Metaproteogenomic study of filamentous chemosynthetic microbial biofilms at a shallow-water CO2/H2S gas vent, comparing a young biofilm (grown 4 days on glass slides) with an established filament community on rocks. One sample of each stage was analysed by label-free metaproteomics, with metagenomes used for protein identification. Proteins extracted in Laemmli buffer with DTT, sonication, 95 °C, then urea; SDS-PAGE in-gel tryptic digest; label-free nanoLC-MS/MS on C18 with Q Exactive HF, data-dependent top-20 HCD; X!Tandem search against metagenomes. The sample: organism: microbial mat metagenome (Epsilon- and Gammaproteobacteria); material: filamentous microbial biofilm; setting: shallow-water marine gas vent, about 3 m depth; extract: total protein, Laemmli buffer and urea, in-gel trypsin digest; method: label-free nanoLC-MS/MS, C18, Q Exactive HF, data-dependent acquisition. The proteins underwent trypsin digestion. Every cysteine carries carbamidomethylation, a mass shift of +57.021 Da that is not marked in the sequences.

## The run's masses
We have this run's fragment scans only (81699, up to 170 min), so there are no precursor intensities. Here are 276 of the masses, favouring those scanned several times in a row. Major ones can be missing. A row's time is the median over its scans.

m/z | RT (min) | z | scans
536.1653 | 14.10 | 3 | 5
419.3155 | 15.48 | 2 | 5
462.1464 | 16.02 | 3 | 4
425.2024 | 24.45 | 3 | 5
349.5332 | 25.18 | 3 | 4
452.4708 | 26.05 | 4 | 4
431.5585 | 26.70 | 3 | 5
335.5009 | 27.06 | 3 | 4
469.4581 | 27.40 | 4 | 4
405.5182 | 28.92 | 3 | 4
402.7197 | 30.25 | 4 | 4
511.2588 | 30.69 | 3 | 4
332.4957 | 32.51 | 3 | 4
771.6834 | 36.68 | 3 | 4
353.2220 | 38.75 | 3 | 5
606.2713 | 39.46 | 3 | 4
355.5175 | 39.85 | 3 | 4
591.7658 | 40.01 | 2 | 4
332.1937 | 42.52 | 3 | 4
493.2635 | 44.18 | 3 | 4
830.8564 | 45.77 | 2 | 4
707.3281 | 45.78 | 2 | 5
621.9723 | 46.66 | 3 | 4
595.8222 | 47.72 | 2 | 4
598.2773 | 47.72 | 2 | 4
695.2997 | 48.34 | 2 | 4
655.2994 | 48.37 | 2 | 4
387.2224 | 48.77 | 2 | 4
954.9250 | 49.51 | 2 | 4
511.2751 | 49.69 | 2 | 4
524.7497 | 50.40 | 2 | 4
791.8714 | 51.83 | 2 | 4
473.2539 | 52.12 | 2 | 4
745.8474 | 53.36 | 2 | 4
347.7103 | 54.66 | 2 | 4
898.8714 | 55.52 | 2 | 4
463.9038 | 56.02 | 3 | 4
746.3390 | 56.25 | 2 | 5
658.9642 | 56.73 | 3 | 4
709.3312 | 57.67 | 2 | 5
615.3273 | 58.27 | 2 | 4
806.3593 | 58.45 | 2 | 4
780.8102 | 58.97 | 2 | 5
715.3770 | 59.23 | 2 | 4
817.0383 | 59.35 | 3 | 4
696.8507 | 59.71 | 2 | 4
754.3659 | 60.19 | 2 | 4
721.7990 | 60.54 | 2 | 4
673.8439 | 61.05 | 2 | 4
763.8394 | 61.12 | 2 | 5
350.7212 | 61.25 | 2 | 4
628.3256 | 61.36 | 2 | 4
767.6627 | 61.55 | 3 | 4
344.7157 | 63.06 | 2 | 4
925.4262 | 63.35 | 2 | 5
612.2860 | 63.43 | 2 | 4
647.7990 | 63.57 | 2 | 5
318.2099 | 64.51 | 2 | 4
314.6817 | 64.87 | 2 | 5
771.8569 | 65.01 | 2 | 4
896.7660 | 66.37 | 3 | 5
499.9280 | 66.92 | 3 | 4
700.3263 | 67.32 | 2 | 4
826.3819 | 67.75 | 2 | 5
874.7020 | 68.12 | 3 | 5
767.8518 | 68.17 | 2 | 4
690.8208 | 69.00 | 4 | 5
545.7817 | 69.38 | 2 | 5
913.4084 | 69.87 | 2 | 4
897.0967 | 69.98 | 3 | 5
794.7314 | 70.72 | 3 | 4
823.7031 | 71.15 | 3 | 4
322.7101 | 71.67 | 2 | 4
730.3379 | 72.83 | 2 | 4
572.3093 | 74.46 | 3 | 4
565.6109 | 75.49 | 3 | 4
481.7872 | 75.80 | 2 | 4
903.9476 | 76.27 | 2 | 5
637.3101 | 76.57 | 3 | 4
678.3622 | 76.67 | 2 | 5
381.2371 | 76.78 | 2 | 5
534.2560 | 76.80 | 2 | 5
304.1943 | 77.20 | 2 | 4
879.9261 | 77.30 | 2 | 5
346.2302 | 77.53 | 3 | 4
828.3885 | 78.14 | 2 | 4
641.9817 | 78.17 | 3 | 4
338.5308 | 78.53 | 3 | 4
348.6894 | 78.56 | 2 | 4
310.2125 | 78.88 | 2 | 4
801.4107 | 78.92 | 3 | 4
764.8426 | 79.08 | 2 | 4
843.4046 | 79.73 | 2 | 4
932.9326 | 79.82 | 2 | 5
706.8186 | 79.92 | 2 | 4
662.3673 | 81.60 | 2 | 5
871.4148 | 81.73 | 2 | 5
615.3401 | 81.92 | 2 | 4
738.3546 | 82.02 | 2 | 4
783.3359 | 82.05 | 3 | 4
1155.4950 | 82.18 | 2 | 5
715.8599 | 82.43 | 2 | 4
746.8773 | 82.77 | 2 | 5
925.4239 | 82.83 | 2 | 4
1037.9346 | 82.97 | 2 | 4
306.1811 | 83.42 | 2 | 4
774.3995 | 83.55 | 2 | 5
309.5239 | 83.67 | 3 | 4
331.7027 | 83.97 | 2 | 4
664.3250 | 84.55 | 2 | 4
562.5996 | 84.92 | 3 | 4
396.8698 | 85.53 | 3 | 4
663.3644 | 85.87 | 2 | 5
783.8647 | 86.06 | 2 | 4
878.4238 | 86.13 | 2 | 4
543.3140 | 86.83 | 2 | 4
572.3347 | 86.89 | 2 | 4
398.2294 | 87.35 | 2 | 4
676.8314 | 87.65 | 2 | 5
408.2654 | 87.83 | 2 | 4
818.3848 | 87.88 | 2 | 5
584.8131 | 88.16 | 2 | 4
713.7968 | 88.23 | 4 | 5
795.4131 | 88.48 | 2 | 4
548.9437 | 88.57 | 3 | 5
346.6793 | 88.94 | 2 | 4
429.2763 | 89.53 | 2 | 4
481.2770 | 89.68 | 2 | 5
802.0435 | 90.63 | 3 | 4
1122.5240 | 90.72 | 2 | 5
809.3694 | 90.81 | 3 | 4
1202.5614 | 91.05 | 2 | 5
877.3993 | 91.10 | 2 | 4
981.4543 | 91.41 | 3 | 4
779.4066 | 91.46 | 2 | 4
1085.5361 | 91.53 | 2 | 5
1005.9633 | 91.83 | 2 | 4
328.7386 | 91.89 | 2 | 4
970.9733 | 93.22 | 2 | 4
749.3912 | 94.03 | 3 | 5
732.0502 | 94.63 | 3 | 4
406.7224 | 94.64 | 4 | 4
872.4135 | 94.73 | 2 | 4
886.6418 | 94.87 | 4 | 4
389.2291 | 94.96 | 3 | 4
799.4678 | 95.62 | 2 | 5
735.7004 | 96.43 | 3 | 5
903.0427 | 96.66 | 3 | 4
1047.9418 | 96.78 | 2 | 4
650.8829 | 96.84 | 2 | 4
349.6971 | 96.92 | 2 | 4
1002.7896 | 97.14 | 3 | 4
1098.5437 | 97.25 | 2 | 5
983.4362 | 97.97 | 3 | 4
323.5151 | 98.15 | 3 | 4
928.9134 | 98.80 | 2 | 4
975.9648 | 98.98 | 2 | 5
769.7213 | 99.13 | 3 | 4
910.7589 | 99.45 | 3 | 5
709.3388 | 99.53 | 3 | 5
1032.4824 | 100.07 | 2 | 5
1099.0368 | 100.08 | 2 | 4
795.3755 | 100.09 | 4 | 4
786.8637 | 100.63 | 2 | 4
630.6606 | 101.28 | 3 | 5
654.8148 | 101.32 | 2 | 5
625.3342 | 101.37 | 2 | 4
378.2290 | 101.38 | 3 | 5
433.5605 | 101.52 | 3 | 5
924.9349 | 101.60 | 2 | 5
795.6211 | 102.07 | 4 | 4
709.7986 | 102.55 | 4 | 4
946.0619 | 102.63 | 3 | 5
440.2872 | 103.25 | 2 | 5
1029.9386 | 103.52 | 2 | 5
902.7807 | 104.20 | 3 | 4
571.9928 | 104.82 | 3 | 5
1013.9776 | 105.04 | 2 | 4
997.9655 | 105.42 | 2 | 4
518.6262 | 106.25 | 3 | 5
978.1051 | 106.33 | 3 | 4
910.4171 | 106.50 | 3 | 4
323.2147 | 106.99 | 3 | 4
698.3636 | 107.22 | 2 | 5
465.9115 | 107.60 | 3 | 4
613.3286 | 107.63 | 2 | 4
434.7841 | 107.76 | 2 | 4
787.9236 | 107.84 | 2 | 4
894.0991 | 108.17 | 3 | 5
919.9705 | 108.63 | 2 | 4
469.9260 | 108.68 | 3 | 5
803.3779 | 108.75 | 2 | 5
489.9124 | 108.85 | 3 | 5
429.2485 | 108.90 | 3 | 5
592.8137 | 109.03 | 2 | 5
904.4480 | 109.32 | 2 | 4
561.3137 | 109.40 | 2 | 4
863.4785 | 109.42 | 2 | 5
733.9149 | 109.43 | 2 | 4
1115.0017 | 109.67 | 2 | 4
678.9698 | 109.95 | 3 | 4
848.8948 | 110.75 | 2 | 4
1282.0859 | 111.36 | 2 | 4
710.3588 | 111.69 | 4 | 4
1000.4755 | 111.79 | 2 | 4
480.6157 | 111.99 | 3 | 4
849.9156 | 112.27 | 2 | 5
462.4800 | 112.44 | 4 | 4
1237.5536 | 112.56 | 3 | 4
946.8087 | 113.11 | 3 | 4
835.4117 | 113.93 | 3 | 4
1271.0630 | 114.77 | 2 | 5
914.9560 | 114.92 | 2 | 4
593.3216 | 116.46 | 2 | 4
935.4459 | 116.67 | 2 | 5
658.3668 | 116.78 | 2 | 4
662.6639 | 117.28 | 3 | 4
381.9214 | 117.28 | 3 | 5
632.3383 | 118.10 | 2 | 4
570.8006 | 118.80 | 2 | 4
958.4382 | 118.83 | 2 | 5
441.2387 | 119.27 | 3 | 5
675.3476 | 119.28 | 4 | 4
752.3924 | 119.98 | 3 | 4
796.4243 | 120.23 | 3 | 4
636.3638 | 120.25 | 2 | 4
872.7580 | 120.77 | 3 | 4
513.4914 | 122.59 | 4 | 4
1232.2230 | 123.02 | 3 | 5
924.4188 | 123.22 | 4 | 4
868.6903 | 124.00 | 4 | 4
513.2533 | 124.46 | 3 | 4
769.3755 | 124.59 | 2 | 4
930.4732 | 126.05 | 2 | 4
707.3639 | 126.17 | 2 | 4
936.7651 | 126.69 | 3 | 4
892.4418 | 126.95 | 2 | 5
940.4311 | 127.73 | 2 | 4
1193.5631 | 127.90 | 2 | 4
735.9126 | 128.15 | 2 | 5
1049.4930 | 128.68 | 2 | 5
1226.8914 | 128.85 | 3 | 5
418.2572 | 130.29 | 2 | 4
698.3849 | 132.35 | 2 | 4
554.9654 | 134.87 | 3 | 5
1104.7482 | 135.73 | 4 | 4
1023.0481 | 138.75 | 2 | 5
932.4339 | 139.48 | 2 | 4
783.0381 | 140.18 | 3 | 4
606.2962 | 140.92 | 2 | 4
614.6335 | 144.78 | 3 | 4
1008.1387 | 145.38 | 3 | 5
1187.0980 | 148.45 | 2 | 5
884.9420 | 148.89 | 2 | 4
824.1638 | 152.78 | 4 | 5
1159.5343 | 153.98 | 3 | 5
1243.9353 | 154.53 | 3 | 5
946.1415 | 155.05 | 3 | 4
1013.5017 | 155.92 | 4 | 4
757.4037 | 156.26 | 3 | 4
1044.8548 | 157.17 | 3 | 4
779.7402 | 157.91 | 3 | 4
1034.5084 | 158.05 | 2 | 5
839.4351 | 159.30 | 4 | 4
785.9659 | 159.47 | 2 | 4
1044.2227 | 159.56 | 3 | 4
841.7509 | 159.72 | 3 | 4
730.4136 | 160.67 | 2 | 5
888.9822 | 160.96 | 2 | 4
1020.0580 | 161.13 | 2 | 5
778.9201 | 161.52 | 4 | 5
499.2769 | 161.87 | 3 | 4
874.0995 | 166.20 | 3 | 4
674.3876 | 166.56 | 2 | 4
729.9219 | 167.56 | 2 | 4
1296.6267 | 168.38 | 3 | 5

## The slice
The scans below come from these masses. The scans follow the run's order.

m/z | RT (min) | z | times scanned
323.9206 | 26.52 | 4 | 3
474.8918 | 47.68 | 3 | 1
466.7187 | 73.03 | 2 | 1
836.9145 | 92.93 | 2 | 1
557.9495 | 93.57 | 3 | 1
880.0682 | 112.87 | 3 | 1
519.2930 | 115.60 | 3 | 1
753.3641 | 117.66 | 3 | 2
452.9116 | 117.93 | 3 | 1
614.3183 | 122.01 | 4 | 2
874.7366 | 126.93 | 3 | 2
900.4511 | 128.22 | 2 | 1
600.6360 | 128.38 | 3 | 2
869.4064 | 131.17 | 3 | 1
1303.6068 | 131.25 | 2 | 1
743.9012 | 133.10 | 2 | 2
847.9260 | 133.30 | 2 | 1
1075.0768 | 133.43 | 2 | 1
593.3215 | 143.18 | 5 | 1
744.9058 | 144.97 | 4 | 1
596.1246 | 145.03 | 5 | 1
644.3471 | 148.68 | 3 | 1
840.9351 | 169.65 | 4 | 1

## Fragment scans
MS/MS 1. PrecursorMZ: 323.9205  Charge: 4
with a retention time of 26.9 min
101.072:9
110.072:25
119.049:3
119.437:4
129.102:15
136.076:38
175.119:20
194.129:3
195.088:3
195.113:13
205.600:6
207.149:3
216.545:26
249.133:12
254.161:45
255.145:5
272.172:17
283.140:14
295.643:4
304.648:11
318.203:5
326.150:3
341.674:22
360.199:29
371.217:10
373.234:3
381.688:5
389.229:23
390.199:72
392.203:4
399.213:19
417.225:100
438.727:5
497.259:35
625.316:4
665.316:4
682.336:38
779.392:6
Plausible peptides: {"RPYPPGQHGQR": "99%"}
Marked peaks: y1 +R 175.119, y3 +GQ 360.199, y4 +H 497.259, y4^2 249.133, y5 +Q 625.316, y6 +G 682.336, y6^2 341.674, y7 +P 779.392, y7^2 390.199, y8^2 +P 438.727, b2 +RP 254.161, b3 +Y 417.225, y5-NH3^2 304.648, y6-NH3 665.316, y7-NH3^2 381.688, b3-H2O 399.213, a3 389.229, int(HG) 195.088, int(PP) 195.113, int(PGQ) 283.140, immonium Q 101.072, immonium H 110.072, immonium Y 136.076

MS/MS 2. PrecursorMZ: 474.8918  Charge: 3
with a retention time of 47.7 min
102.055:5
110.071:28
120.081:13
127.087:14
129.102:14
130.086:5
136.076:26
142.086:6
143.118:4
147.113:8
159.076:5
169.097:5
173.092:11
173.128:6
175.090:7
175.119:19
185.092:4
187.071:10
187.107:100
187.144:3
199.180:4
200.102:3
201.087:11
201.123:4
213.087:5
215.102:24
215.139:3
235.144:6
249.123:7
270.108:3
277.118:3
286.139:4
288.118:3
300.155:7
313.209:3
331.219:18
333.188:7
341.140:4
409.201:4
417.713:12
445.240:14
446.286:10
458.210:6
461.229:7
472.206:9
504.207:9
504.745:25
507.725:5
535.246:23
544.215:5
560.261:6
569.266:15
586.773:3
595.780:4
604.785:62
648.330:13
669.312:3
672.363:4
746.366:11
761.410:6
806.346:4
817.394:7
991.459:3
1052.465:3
Plausible peptides: {"DVAESSPSFGDRR": "99%"}
Marked peaks: y1 +R 175.119, y2 +R 331.219, y7^2 417.713, y8^2 +S 461.229, y9^2 +S 504.745, y10^2 +E 569.266, y11^2 +A 604.785, b2 +DV 215.102, b3 +A 286.139, y2-H2O 313.209, y7-NH3 817.394, y7-NH3^2 409.201, y9-NH3 991.459, y10-H2O^2 560.261, y11-H2O^2 595.780, a2 187.107, int(AE-CO) 173.092, int(SP) 185.092, int(AE) 201.087, int(AES-H2O) 270.108, int(AES) 288.118, int(VAE) 300.155, int(PSFGD) 504.207, immonium E 102.055, immonium F 120.081

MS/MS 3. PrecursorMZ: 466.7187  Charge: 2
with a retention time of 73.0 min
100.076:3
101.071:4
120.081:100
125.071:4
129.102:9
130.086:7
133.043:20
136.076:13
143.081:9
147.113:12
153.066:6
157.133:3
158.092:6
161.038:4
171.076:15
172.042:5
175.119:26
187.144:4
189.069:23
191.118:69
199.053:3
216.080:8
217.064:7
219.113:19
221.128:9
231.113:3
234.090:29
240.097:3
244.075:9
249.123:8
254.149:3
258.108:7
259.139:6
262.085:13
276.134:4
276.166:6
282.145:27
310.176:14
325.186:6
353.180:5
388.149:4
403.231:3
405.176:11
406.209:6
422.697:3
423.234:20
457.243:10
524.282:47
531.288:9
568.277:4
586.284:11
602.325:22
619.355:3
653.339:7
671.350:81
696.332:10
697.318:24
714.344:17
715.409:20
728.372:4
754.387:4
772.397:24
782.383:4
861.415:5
Plausible peptides: {"CTFTFTR": "99%"}
Marked peaks: y1 +R 175.119, y2 +T 276.166, y3 +F 423.234, y4 +T 524.282, y5 +F 671.350, y6 +T 772.397, b2 +CT 262.085, y1-NH3 158.092, y2-NH3 259.139, y3-NH3 406.209, y5-H2O 653.339, y6-H2O 754.387, b2-H2O 244.075, a1 133.043, a2 234.090, int(TF-CO) 221.128, int(TF-H2O) 231.113, int(TF) 249.123, immonium F 120.081

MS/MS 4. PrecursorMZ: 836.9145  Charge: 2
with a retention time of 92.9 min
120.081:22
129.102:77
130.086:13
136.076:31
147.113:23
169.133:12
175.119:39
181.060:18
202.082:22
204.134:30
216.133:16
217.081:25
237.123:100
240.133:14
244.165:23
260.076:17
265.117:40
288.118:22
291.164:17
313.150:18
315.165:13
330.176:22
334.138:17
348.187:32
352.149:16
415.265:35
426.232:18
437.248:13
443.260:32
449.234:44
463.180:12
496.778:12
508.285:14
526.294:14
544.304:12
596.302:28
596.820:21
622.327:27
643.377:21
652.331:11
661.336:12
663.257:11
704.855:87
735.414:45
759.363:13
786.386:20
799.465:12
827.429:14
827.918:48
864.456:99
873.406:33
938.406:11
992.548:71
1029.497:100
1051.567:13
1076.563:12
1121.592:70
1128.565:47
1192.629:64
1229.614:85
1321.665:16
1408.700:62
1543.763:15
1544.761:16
Plausible peptides: {"TYSQ[Deamidated]AEKELNAYVR": "99%"}
Marked peaks: y1 +R 175.119, y3 +YV 437.248, y4 +A 508.285, y5 +N 622.327, y6 +L 735.414, y7 +E 864.456, y8 +K 992.548, y8^2 496.778, y9 +E 1121.592, y10 +A 1192.629, y10^2 596.820, y11 +Q[Deamidated] 1321.665, y11^2 661.336, y12 +S 1408.700, y12^2 704.855, y13^2 +Y 786.386, b2 +TY 265.117, b3 +S 352.149, b8 938.406, y11-H2O^2 652.331, b3-H2O 334.138, b4-H2O 463.180, b6-H2O 663.257, a2 237.123, int(SQ[Deamidated]) 217.081, int(SQ[Deamidated]A) 288.118, immonium Y 136.076

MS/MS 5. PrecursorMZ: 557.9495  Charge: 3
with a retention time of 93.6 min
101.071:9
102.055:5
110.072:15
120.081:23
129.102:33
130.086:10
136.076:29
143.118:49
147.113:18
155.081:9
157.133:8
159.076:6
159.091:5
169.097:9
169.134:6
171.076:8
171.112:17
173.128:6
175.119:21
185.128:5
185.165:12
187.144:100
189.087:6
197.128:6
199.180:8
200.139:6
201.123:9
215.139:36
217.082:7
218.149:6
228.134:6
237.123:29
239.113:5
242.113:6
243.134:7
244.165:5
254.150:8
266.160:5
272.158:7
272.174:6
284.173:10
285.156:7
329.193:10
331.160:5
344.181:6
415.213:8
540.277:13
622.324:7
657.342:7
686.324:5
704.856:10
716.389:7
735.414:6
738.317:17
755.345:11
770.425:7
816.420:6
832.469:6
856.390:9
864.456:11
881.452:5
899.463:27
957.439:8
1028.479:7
Relative to scan 4, this peptide measures about 0.99 Da lighter. The peaks in common include scan 4's y1, y5, y6 and y7.
Plausible peptides: {"TYSQAEKELNAYVR": "70%"}
Marked peaks: y1 +R 175.119, y5 622.324, y6 +L 735.414, y7 +E 864.456, a2 237.123, immonium Q 101.071, immonium E 102.055, immonium Y 136.076

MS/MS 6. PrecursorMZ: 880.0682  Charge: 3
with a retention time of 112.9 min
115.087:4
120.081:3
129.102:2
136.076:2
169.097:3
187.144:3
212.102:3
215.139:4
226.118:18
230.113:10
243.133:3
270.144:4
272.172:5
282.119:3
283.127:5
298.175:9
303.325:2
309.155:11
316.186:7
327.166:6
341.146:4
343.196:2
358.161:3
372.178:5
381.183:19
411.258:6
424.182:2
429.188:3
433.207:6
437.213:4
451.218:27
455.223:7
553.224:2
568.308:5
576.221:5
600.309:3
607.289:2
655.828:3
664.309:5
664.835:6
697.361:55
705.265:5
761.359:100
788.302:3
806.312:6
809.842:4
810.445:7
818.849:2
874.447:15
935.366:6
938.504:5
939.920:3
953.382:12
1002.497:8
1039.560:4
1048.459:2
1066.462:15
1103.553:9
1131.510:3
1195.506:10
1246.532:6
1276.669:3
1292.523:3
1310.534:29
Plausible peptides: {"SGHFM[Oxidation]ETFIEDPQTQLPGTSM[Oxidation]PR": "99%"}
Marked peaks: y2 +PR 272.172, y5 +TSM[Oxidation] 607.289, y6 +G 664.309, y7 +P 761.359, y7^2 381.183, y8 +L 874.447, y9 +Q 1002.497, y10 +T 1103.553, y12^2 +PQ 664.835, b3 +SGH 282.119, b4 +F 429.188, b5 +M[Oxidation] 576.221, b6 +E 705.265, b7 +T 806.312, b8 +F 953.382, b9 +I 1066.462, b10 +E 1195.506, b11 +D 1310.534, b14^2 +PQT 818.849, y6-CH4SO 600.309, y7-CH4SO 697.361, y7-H2O^2 372.178, y8-CH4SO 810.445, y9-CH4SO 938.504, y12-H2O^2 655.828, b7-H2O 788.302, b8-H2O 935.366, b9-H2O 1048.459, b10-CH4SO 1131.510, b11-CH4SO 1246.532, b11-H2O 1292.523, b14-H2O^2 809.842, int(QT-H2O) 212.102, int(IE-CO) 215.139, int(PQ) 226.118, int(QT) 230.113, int(IE) 243.133, int(PQT-H2O) 309.155, int(PQT) 327.166, int(DPQ) 341.146, int(TQL) 343.196, int(IED) 358.161, int(PQTQ) 455.223, int(PQTQL) 568.308, immonium F 120.081

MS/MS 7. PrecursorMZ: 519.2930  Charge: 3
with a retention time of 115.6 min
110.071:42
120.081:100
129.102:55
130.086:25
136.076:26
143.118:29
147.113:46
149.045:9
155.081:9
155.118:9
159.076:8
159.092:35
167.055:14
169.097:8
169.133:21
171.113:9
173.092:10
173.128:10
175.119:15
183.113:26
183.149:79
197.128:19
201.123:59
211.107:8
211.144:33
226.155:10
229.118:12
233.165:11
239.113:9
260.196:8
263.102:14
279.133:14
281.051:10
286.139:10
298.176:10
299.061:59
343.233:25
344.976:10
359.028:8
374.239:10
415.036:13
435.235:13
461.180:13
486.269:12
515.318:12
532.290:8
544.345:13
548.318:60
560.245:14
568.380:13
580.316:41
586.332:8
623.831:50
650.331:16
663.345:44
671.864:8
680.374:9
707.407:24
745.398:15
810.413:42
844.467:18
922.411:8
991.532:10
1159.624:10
Plausible peptides: {"VPISPAFHYAVGGIK": "99%"}
Marked peaks: y1 +K 147.113, y2 +I 260.196, y4 +GG 374.239, y6 +AV 544.345, y7 +Y 707.407, y8 +H 844.467, y9 +F 991.532, y11 +PA 1159.624, y11^2 580.316, y12^2 +S 623.831, y13^2 +I 680.374, y14^3 +P 486.269, b2 +VP 197.128, y1-H2O 129.102, y1-NH3 130.086, y13-NH3^2 671.864, a2 169.133, int(PIS) 298.176, immonium H 110.071, immonium F 120.081, immonium Y 136.076

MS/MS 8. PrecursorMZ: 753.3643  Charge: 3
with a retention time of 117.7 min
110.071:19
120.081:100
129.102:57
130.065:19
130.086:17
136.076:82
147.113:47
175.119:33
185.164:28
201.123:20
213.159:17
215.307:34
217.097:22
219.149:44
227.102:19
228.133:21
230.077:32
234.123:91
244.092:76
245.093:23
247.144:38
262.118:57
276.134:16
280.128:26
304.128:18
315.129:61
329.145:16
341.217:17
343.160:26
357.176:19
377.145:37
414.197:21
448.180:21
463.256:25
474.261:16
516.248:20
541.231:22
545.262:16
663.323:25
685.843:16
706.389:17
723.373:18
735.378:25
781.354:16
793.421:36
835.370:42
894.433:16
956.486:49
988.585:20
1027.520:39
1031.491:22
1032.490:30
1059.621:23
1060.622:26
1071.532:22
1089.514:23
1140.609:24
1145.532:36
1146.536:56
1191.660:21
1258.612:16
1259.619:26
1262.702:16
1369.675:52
Plausible peptides: {"NFDALNDVNN[Deamidated]LAYSASCIKK": "50%", "NFDALNDVN[Deamidated]NLAYSASCIKK": "45%"}
Marked peaks for the leading candidate: y1 +K 147.113, y6 706.389, y7 +S 793.421, y8 +Y 956.486, y9 +A 1027.520, y10 +L 1140.609, y12 +NN[Deamidated] 1369.675, b2 +NF 262.118, b3 +D 377.145, b4 +A 448.180, y1-H2O 129.102, y1-NH3 130.086, b2-NH3 245.093, a2 234.123, int(NDV) 329.145, int(LND) 343.160, int(DALN) 414.197, immonium F 120.081, immonium Y 136.076

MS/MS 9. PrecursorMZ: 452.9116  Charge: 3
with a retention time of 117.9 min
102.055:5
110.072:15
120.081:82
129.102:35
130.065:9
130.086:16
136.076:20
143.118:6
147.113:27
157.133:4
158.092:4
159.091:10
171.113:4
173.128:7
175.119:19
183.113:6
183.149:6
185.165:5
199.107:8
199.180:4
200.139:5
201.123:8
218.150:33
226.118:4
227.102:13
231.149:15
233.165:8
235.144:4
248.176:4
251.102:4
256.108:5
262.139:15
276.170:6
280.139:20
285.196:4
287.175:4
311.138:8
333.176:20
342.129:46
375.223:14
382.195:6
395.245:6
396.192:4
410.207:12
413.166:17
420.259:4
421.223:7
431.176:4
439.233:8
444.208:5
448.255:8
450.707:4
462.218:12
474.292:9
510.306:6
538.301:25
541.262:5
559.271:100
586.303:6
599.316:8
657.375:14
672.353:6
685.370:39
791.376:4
Plausible peptides: {"KFYVFLPEDAK": "99%"}
Marked peaks: y1 +K 147.113, y2 +A 218.150, y3 +D 333.176, y4 +E 462.218, y5 +P 559.271, y5^2 280.139, y6 +L 672.353, b2 +KF 276.170, b3 +Y 439.233, b4 +V 538.301, b5 +F 685.370, b7^2 +LP 448.255, y1-H2O 129.102, y1-NH3 130.086, y2-H2O 200.139, y2-NH3 201.123, y4-H2O 444.208, y5-H2O 541.262, b3-H2O 421.223, a2 248.176, a4 510.306, a5 657.375, int(PE-CO) 199.107, int(PE) 227.102, int(FY) 311.138, int(PED) 342.129, int(FYV) 410.207, int(PEDA) 413.166, immonium E 102.055, immonium F 120.081, immonium Y 136.076

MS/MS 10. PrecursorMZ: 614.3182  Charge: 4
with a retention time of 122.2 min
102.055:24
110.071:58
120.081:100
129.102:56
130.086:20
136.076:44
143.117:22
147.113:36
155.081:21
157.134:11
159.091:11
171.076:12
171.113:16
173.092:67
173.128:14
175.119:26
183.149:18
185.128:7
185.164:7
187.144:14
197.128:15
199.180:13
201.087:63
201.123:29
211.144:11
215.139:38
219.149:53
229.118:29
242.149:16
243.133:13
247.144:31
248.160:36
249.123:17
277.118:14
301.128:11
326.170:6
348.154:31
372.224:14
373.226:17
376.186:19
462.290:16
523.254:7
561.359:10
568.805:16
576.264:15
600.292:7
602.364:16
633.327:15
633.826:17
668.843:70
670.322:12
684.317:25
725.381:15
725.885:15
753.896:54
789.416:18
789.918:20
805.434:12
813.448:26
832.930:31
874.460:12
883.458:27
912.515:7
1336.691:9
Plausible peptides: {"AEFVEITSAGLAESHVHDVTITK": "99%"}
Marked peaks: y1 +K 147.113, y2 +T 248.160, y4 +TI 462.290, y5 +V 561.359, y7 +HD 813.448, y8 +V 912.515, y10^2 +SH 568.805, y11^2 +E 633.327, y12 +A 1336.691, y12^2 668.843, y13^2 +L 725.381, y14^2 +G 753.896, y15^2 +A 789.416, y16^2 +S 832.930, y17^2 +T 883.458, b2 +AE 201.087, b3 +F 348.154, b5 +VE 576.264, y1-H2O 129.102, y1-NH3 130.086, a2 173.092, int(GL-CO) 143.117, int(LA-CO) 157.134, int(GL) 171.113, int(VT-CO) 173.128, int(LA) 185.128, int(IT-CO) 187.144, int(IT-H2O) 197.128, int(VT) 201.123, int(IT) 215.139, int(FV-CO) 219.149, int(VE) 229.118, int(AGL) 242.149, int(EI) 243.133, int(FV) 247.144, int(EF-CO) 249.123, int(EF) 277.118, int(EFV) 376.186, immonium E 102.055, immonium H 110.071, immonium F 120.081, y11^2 13C 633.826, y13^2 13C 725.885, y15^2 13C 789.918

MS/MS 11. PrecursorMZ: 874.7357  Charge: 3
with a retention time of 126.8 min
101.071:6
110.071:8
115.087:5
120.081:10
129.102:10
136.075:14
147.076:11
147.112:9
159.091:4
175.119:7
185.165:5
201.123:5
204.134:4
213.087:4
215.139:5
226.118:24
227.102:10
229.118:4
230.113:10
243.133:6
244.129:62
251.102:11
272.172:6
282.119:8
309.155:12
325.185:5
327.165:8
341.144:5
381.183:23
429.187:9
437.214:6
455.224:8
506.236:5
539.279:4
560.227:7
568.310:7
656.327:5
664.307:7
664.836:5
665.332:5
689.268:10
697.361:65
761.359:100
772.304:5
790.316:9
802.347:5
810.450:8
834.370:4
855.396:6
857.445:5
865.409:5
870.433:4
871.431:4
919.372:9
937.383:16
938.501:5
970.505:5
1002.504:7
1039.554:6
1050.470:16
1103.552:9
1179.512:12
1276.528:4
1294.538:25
Relative to scan 6, this peptide measures about 16.00 Da lighter. Shared peaks include scan 6's b4, y2, y6, y7, y7^2, y9, y10 and y12^2. Moved by the same mass: that scan's b5 to 560.227, b6 to 689.268, b7 to 790.316, b8 to 937.383, b9 to 1050.470.
Plausible peptides: {"SGHFMETFIEDPQTQLPGTSM[Oxidation]PR": "99%"}
Marked peaks: y1 +R 175.119, y2 +P 272.172, y4 +SM[Oxidation] 506.236, y6 +GT 664.307, y7 +P 761.359, y7^2 381.183, y9 +QL 1002.504, y10 +T 1103.552, y12^2 +PQ 664.836, b3 +SGH 282.119, b4 +F 429.187, b5 +M 560.227, b6 +E 689.268, b7 +T 790.316, b8 +F 937.383, b9 +I 1050.470, b10 +E 1179.512, b11 +D 1294.538, y7-CH4SO 697.361, y8-CH4SO 810.450, y9-CH4SO 938.501, y10-CH4SO 1039.554, b7-H2O 772.304, b8-H2O 919.372, b11-H2O 1276.528, int(DP) 213.087, int(IE-CO) 215.139, int(PQ) 226.118, int(QT) 230.113, int(IE) 243.133, int(PQT-H2O) 309.155, int(PQT) 327.165, int(DPQ) 341.144, int(PQTQ) 455.224, int(PQTQL) 568.310, immonium Q 101.071, immonium H 110.071, immonium F 120.081, y12^2 13C 665.332

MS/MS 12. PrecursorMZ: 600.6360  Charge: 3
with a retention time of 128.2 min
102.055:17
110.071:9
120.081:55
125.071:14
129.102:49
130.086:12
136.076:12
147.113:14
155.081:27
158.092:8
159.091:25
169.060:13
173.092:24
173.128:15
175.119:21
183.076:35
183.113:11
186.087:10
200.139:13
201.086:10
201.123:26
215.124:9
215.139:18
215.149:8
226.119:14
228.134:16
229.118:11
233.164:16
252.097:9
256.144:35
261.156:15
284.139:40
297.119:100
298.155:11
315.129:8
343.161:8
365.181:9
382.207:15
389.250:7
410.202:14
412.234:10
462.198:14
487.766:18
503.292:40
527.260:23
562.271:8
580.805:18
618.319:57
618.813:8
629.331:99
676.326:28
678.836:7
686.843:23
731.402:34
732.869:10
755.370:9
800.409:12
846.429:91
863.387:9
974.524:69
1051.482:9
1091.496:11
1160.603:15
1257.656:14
Plausible peptides: {"EANLDPWKDIDNTLR": "99%"}
Marked peaks: y1 +R 175.119, y3 +TL 389.250, y4 +N 503.292, y5 +D 618.319, y6 +I 731.402, y7 +D 846.429, y8 +K 974.524, y8^2 487.766, y9 +W 1160.603, y9^2 580.805, y10 +P 1257.656, y10^2 629.331, y11^2 +D 686.843, y13^2 +NL 800.409, b2 +EA 201.086, b3 +N 315.129, y1-NH3 158.092, b2-H2O 183.076, b3-H2O 297.119, b4-H2O 410.202, b9-H2O 1051.482, a1 102.055, a2 173.092, int(AN) 186.087, int(NL-CO) 200.139, int(LD-CO) 201.123, int(TL) 215.139, int(NL) 228.134, int(LD) 229.118, int(PW-CO) 256.144, int(PW) 284.139, int(NLD) 343.161, int(PWK) 412.234, int(DPWK) 527.260, int(PWKDID) 755.370, immonium W 159.091

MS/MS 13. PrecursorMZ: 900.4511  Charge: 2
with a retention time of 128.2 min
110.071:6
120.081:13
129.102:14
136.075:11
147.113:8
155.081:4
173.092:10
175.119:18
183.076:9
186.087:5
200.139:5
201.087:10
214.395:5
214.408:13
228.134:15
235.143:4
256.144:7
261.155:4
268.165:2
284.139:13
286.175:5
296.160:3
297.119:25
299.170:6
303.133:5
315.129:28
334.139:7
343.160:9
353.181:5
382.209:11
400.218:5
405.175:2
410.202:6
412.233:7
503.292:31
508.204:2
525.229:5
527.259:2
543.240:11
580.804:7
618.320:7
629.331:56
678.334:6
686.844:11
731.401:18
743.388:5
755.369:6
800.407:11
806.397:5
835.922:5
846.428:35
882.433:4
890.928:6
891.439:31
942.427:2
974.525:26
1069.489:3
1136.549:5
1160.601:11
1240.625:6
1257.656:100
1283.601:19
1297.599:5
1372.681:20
The same neutral mass as scan 12, in a different charge state and at about the same time. Recurring here: that scan's y7, y8, y9, y9^2, y10, y10^2, y11^2 and y13^2.
Plausible peptides: {"EANLDPWKDIDNTLR": "99%"}
Marked peaks: y1 +R 175.119, y4 +NTL 503.292, y5 +D 618.320, y6 +I 731.401, y7 +D 846.428, y8 +K 974.525, y9 +W 1160.601, y9^2 580.804, y10 +P 1257.656, y10^2 629.331, y11 +D 1372.681, y11^2 686.844, y12^2 +L 743.388, y13^2 +N 800.407, y14^2 +A 835.922, b2 +EA 201.087, b3 +N 315.129, b5 +LD 543.240, b9 1069.489, b11 +ID 1297.599, y10-NH3 1240.625, y11-NH3^2 678.334, b2-H2O 183.076, b3-H2O 297.119, b4-H2O 410.202, b5-H2O 525.229, a2 173.092, parent-H2O^2 891.439, int(AN) 186.087, int(NL-CO) 200.139, int(NL) 228.134, int(PW-CO) 256.144, int(PW) 284.139, int(ANL) 299.170, int(NLD) 343.160, int(PWK) 412.233, int(DPWK) 527.259, int(PWKDID) 755.369

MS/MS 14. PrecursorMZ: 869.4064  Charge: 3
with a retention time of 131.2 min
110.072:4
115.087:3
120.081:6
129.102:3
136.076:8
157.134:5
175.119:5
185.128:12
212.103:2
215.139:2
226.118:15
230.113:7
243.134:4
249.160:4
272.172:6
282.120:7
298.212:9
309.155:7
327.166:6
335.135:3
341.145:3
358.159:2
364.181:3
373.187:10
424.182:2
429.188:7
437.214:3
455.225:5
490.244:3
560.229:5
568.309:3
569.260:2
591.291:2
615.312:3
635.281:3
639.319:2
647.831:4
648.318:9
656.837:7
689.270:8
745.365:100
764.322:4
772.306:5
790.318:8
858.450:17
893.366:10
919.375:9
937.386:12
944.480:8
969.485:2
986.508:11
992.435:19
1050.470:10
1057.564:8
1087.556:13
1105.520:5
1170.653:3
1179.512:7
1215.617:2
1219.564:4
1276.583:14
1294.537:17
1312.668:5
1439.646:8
Compared with scan 11, the neutral mass is about 15.99 Da lighter. Shared peaks include that scan's b6, b7, b8, b9, b10, b11, y1 and y2. Moved by the same mass, divided by the ion's charge: that scan's y4 to 490.244, y6 to 648.318, y7 to 745.365, y7^2 to 373.187, y9 to 986.508.
Plausible peptides: {"SGHFMETFIEDPQTQLPGTSMPR": "99%"}
Marked peaks: y1 +R 175.119, y2 +P 272.172, y4 +SM 490.244, y5 +T 591.291, y6 +G 648.318, y7 +P 745.365, y7^2 373.187, y8 +L 858.450, y9 +Q 986.508, y10 +T 1087.556, y11 +Q 1215.617, y12 +P 1312.668, y12^2 656.837, b3 +SGH 282.120, b4 +F 429.188, b5 +M 560.229, b6 +E 689.270, b7 +T 790.318, b8 +F 937.386, b9 +I 1050.470, b10 +E 1179.512, b11 +D 1294.537, y7-H2O^2 364.181, y9-NH3 969.485, y12-H2O^2 647.831, b7-H2O 772.306, b8-H2O 919.375, int(QT-H2O) 212.103, int(IE-CO) 215.139, int(PQ) 226.118, int(QT) 230.113, int(IE) 243.134, int(PQT-H2O) 309.155, int(PQT) 327.166, int(DPQ) 341.145, int(IED) 358.159, int(PQTQ) 455.225, int(PQTQL) 568.309, immonium H 110.072, immonium F 120.081
Probable second peptide in the scan: ALLYGNIVEEEEAMR, 2+, precursor 868.93. Ions: b2 185.128, b3 298.212, y5 635.281, y6 764.322, y7 893.366, y8 992.435, y9 1105.520, y10 1219.564, y11 1276.583, y12 1439.646

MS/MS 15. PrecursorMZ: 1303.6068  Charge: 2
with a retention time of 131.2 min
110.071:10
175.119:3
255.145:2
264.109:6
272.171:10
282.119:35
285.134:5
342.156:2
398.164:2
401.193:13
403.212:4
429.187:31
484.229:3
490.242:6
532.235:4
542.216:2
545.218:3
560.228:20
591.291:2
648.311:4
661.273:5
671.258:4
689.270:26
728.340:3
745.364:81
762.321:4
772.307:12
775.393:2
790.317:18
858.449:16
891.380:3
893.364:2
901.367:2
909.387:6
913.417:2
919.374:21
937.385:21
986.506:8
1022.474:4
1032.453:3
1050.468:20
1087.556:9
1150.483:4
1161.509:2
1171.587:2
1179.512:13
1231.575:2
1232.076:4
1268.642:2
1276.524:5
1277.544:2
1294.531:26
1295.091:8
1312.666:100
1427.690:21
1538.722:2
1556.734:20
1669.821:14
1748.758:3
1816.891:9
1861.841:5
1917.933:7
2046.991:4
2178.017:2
The same neutral mass as scan 14, in a different charge state and at about the same time. Shared peaks include that scan's y4, y5, y6, y7, y8, y9, y10 and y12.
Plausible peptides: {"SGHFMETFIEDPQTQLPGTSMPR": "99%"}
Marked peaks: y1 +R 175.119, y2 +P 272.171, y3 +M 403.212, y4 +S 490.242, y5 +T 591.291, y6 +G 648.311, y7 +P 745.364, y8 +L 858.449, y9 +Q 986.506, y10 +T 1087.556, y12 +PQ 1312.666, y13 +D 1427.690, y14 +E 1556.734, y15 +I 1669.821, y16 +F 1816.891, y17 +T 1917.933, y18 +E 2046.991, y19 +M 2178.017, y21^2 +HF 1231.575, b3 +SGH 282.119, b4 +F 429.187, b5 +M 560.228, b6 +E 689.270, b7 +T 790.317, b8 +F 937.385, b9 +I 1050.468, b10 +E 1179.512, b11 +D 1294.531, b15 1748.758, b16 +L 1861.841, y2-NH3 255.145, y7-NH3 728.340, y14-H2O 1538.722, b3-H2O 264.109, b5-H2O 542.216, b6-H2O 671.258, b7-H2O 772.307, b8-H2O 919.374, b9-H2O 1032.453, b10-H2O 1161.509, b11-H2O 1276.524, a4 401.193, a5 532.235, a6 661.273, a7 762.321, a8 909.387, a9 1022.474, parent-NH3^2 1295.091, int(HF) 285.134, int(GHF) 342.156, int(HFME) 545.218, immonium H 110.071, y21^2 13C 1232.076

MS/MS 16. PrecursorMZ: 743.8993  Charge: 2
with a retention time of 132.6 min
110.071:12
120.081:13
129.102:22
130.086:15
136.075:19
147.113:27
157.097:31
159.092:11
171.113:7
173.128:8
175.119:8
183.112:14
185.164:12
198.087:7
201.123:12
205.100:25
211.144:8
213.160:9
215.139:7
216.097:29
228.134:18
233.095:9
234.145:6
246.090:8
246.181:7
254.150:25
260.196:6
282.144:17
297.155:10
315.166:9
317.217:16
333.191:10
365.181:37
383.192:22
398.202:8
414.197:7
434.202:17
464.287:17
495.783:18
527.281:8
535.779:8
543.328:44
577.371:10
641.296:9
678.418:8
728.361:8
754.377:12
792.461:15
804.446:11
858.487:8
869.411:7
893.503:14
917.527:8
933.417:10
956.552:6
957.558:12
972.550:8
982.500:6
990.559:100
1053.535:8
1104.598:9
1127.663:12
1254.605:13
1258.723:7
Plausible peptides: {"MNNPILAIDIGSTK": "90%"}
Marked peaks: y1 +K 147.113, y8 804.446, y9 +L 917.527, y11 +PI 1127.663, b2 +MN 246.090, b9 982.500, y1-H2O 129.102, y1-NH3 130.086

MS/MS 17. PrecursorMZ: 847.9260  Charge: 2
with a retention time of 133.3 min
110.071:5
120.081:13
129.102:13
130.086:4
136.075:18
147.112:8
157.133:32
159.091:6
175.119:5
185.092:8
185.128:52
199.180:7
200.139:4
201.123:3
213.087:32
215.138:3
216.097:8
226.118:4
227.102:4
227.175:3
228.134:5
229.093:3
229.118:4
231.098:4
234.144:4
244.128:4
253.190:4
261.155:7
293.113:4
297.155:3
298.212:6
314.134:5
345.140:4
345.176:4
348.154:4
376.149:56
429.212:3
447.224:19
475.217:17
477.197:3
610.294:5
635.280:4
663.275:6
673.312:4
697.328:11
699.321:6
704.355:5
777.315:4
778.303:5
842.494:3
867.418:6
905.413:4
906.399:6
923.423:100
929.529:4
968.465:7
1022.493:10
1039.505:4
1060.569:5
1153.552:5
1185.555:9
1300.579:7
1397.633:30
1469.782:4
Plausible peptides: {"AIIPDYVPESYWNK": "99%"}
Marked peaks: y1 +K 147.112, y2 +N 261.155, y4 +YW 610.294, y5 +S 697.328, y7 +PE 923.423, y8 +V 1022.493, y9 +Y 1185.555, y10 +D 1300.579, y11 +P 1397.633, y11^2 699.321, b2 +AI 185.128, b3 +I 298.212, y1-H2O 129.102, y1-NH3 130.086, y2-NH3 244.128, y7-H2O 905.413, y7-NH3 906.399, a2 157.133, int(PD-CO) 185.092, int(II-CO) 199.180, int(PD) 213.087, int(PE) 227.102, int(II) 227.175, int(PES) 314.134, int(PDY) 376.149, int(PDYV) 475.217, int(PESY) 477.197, int(PESYW) 663.275, int(PESYWN) 777.315, immonium Y 136.075, immonium W 159.091

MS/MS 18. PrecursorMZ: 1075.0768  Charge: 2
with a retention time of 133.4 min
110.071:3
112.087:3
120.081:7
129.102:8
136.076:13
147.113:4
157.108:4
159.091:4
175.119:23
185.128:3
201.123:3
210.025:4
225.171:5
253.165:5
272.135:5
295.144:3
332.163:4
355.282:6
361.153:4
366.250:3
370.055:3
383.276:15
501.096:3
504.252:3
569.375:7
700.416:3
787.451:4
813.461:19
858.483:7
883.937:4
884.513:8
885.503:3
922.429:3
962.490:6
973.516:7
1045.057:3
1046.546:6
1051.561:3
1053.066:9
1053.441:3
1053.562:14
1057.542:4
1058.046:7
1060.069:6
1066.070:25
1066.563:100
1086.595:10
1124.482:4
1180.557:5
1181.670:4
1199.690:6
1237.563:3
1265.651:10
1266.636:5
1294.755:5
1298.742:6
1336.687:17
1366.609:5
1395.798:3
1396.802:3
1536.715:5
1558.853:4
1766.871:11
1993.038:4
Plausible peptides: {"RLIPGFEAPSILTYSSQNR": "99%"}
Marked peaks: y1 +R 175.119, y4 +SQN 504.252, y11 1265.651, y12 +A 1336.687, y16 1766.871, y16^2 883.937, y18 +LI 1993.038, b3 +RLI 383.276, b7 813.461, b11 1181.670, b12 +L 1294.755, b13 +T 1395.798, b14 +Y 1558.853, y1-H2O 157.108, y2-NH3 272.135, b2-NH3 253.165, b3-NH3 366.250, b10-NH3 1051.561, a3 355.282, parent-H2O^2 1066.070, parent-NH3^2 1066.563, int(SI) 201.123, immonium R-NH3 112.087, immonium F 120.081, immonium Y 136.076, b13 13C 1396.802

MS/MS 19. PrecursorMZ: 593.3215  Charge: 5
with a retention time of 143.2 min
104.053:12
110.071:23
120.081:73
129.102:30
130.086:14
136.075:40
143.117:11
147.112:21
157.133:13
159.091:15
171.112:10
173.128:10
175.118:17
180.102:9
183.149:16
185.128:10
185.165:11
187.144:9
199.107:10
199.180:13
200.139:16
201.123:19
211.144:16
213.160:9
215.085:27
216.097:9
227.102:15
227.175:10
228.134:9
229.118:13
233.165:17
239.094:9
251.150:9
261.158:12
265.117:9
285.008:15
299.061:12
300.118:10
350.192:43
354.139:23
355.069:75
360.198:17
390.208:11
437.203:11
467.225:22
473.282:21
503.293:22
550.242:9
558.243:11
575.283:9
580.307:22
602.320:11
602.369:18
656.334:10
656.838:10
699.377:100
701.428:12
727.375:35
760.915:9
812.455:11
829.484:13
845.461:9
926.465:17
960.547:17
Plausible peptides: {"TDHILFISAGAFHLSKPSDLIPELQGR": "80%", "TDHILFIASGAFHLSKPSDLIPELQGR": "5%"}
Marked peaks for the leading candidate: y1 +R 175.118, y3 +QG 360.198, y4 +L 473.282, y5 +E 602.320, y6 +P 699.377, y6^2 350.192, y7 +I 812.455, y15^2 845.461, b3 +TDH 354.139, b4 +I 467.225, b5 +L 580.307, b6 +F 727.375, int(SAG) 216.097, int(PSD) 300.118, immonium H 110.071, immonium F 120.081

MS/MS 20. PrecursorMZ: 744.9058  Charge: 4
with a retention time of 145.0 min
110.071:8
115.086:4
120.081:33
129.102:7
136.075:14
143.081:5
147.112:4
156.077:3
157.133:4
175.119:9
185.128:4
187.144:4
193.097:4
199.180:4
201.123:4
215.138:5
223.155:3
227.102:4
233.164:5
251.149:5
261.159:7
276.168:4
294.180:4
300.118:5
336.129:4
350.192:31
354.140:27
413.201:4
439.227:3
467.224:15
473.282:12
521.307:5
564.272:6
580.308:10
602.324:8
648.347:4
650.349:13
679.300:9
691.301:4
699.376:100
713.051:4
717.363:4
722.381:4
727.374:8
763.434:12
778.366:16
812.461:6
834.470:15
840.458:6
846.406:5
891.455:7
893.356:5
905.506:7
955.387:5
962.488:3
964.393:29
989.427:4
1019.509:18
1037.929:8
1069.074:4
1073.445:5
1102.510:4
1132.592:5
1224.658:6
Plausible peptides: {"TDHILFISAGAFHLSK[Methyl]PSDLIPELQGR": "25%", "TDHILFISAGAFHLSKPSD[Methyl]LIPELQGR": "5%"}
Marked peaks for the leading candidate: y1 +R 175.119, y4 +LQG 473.282, y5 +E 602.324, y6 +P 699.376, y6^2 350.192, y7 +I 812.461, y11 1224.658, y20^2 1069.074, y20^3 713.051, b3 +TDH 354.140, b4 +I 467.224, b5 +L 580.308, b6 +F 727.374, b7 +I 840.458, b20^3 722.381, b3-H2O 336.129, a4 439.227, int(IS) 201.123, int(HI-CO) 223.155, int(PE) 227.102, int(LF-CO) 233.164, int(HI) 251.149, int(LF) 261.159, int(PSD) 300.118, int(PSDL) 413.201, immonium H 110.071, immonium F 120.081

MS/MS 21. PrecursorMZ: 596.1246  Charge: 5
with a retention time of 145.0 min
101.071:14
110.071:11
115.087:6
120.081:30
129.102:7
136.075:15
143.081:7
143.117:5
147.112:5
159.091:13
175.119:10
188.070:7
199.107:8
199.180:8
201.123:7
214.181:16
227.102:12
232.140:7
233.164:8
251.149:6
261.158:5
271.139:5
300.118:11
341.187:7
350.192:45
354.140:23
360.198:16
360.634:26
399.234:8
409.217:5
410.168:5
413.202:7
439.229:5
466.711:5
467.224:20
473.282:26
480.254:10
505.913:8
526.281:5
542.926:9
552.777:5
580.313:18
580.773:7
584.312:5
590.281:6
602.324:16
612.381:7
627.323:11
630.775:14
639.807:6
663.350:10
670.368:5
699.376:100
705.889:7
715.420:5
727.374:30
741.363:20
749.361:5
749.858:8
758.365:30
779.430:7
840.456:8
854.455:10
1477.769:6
Plausible peptides: {"TDHILFISAGAFHLSKPSD[Methyl]LIPELQGR": "30%", "TDHILFISAGAFHLSK[Methyl]PSDLIPELQGR": "5%"}
Marked peaks for the leading candidate: y1 +R 175.119, y2 +G 232.140, y3 +Q 360.198, y4 +L 473.282, y5 +E 602.324, y6 +P 699.376, y6^2 350.192, b3 +TDH 354.140, b4 +I 467.224, b5 +L 580.313, b6 +F 727.374, b7 +I 840.456, y5-H2O 584.312, y6-H2O^2 341.187, a4 439.229, int(PE-CO) 199.107, int(IS) 201.123, int(PE) 227.102, int(LF-CO) 233.164, int(HI) 251.149, int(LF) 261.158, immonium Q 101.071, immonium H 110.071, immonium F 120.081

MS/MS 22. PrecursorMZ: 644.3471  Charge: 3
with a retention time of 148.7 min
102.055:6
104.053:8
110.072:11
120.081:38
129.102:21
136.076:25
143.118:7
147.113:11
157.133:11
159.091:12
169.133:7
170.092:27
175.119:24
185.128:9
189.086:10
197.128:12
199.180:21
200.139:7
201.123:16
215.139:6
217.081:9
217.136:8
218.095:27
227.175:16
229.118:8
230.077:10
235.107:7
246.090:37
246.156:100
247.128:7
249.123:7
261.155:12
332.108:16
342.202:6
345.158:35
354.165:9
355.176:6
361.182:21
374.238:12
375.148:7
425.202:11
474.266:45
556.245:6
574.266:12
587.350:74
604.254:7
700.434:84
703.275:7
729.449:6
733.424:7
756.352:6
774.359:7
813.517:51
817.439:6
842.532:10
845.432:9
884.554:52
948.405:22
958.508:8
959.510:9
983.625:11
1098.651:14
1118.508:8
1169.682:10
Plausible peptides: {"NMVTGASTADVAIILIDAR": "99%"}
Marked peaks: y1 +R 175.119, y2 +A 246.156, y3 +D 361.182, y4 +I 474.266, y5 +L 587.350, y6 +I 700.434, y7 +I 813.517, y8 +A 884.554, y9 +V 983.625, y10 +D 1098.651, y11 +A 1169.682, b2 +NM 246.090, b3 +V 345.158, b6 +TGA 574.266, b10 948.405, b12 +VA 1118.508, a2 218.095, int(AI-CO) 157.133, int(AI) 185.128, int(ST) 189.086, int(II-CO) 199.180, int(VT) 201.123, int(II) 227.175, int(ID) 229.118, int(LID) 342.202, int(STAD) 375.148, immonium M 104.053

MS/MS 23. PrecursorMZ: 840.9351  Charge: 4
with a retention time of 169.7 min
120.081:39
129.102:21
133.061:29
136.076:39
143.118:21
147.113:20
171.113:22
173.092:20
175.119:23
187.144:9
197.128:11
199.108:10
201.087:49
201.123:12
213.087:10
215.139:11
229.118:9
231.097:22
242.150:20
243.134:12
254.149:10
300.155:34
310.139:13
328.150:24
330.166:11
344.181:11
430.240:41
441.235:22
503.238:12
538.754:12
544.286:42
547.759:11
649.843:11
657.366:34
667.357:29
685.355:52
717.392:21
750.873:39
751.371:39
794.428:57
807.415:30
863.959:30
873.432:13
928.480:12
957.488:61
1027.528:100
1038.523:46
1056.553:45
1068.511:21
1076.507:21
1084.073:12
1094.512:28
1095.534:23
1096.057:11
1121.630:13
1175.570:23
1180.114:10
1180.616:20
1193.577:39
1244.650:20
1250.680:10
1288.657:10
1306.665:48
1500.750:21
Plausible peptides: {"EAVM[Oxidation]TEVIKAVIPAELFSDDIIYHINPTGR as its M+3 isotope": "90%"}
Marked peaks: y1 +R 175.119, y4 +PTG 430.240, y5 +N 544.286, y6 +I 657.366, y7 +H 794.428, y8 +Y 957.488, y11^2 +DII 649.843, y13 +SD 1500.750, y13^2 750.873, b2 +EA 201.087, b3 +V 300.155, a2 173.092, int(TEV) 330.166, immonium F 120.081, immonium Y 136.076, y13^2 13C 751.371

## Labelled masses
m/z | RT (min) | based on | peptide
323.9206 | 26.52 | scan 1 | RPYPPGQHGQR
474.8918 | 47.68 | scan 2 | DVAESSPSFGDRR
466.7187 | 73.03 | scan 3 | CTFTFTR
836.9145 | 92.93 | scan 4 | TYSQ[Deamidated]AEKELNAYVR
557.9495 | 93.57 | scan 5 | TYSQAEKELNAYVR (uncertain)
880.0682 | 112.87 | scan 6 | SGHFM[Oxidation]ETFIEDPQTQLPGTSM[Oxidation]PR
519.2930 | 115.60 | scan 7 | VPISPAFHYAVGGIK
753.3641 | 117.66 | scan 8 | NFDALNDVNN[Deamidated]LAYSASCIKK (site uncertain)
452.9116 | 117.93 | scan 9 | KFYVFLPEDAK
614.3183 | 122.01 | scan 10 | AEFVEITSAGLAESHVHDVTITK
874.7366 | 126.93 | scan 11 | SGHFMETFIEDPQTQLPGTSM[Oxidation]PR
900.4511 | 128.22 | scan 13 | EANLDPWKDIDNTLR
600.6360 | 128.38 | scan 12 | EANLDPWKDIDNTLR
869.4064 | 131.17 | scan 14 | SGHFMETFIEDPQTQLPGTSMPR
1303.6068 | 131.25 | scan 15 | SGHFMETFIEDPQTQLPGTSMPR
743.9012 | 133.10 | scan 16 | MNNPILAIDIGSTK
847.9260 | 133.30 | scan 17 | AIIPDYVPESYWNK
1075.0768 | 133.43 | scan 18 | RLIPGFEAPSILTYSSQNR
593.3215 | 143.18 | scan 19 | TDHILFISAGAFHLSKPSDLIPELQGR (uncertain)
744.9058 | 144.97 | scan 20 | TDHILFISAGAFHLSK[Methyl]PSDLIPELQGR (only a guess)
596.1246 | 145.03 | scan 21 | TDHILFISAGAFHLSKPSD[Methyl]LIPELQGR (only a guess)
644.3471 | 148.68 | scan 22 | NMVTGASTADVAIILIDAR
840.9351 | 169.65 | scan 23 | EAVM[Oxidation]TEVIKAVIPAELFSDDIIYHINPTGR as its M+3 isotope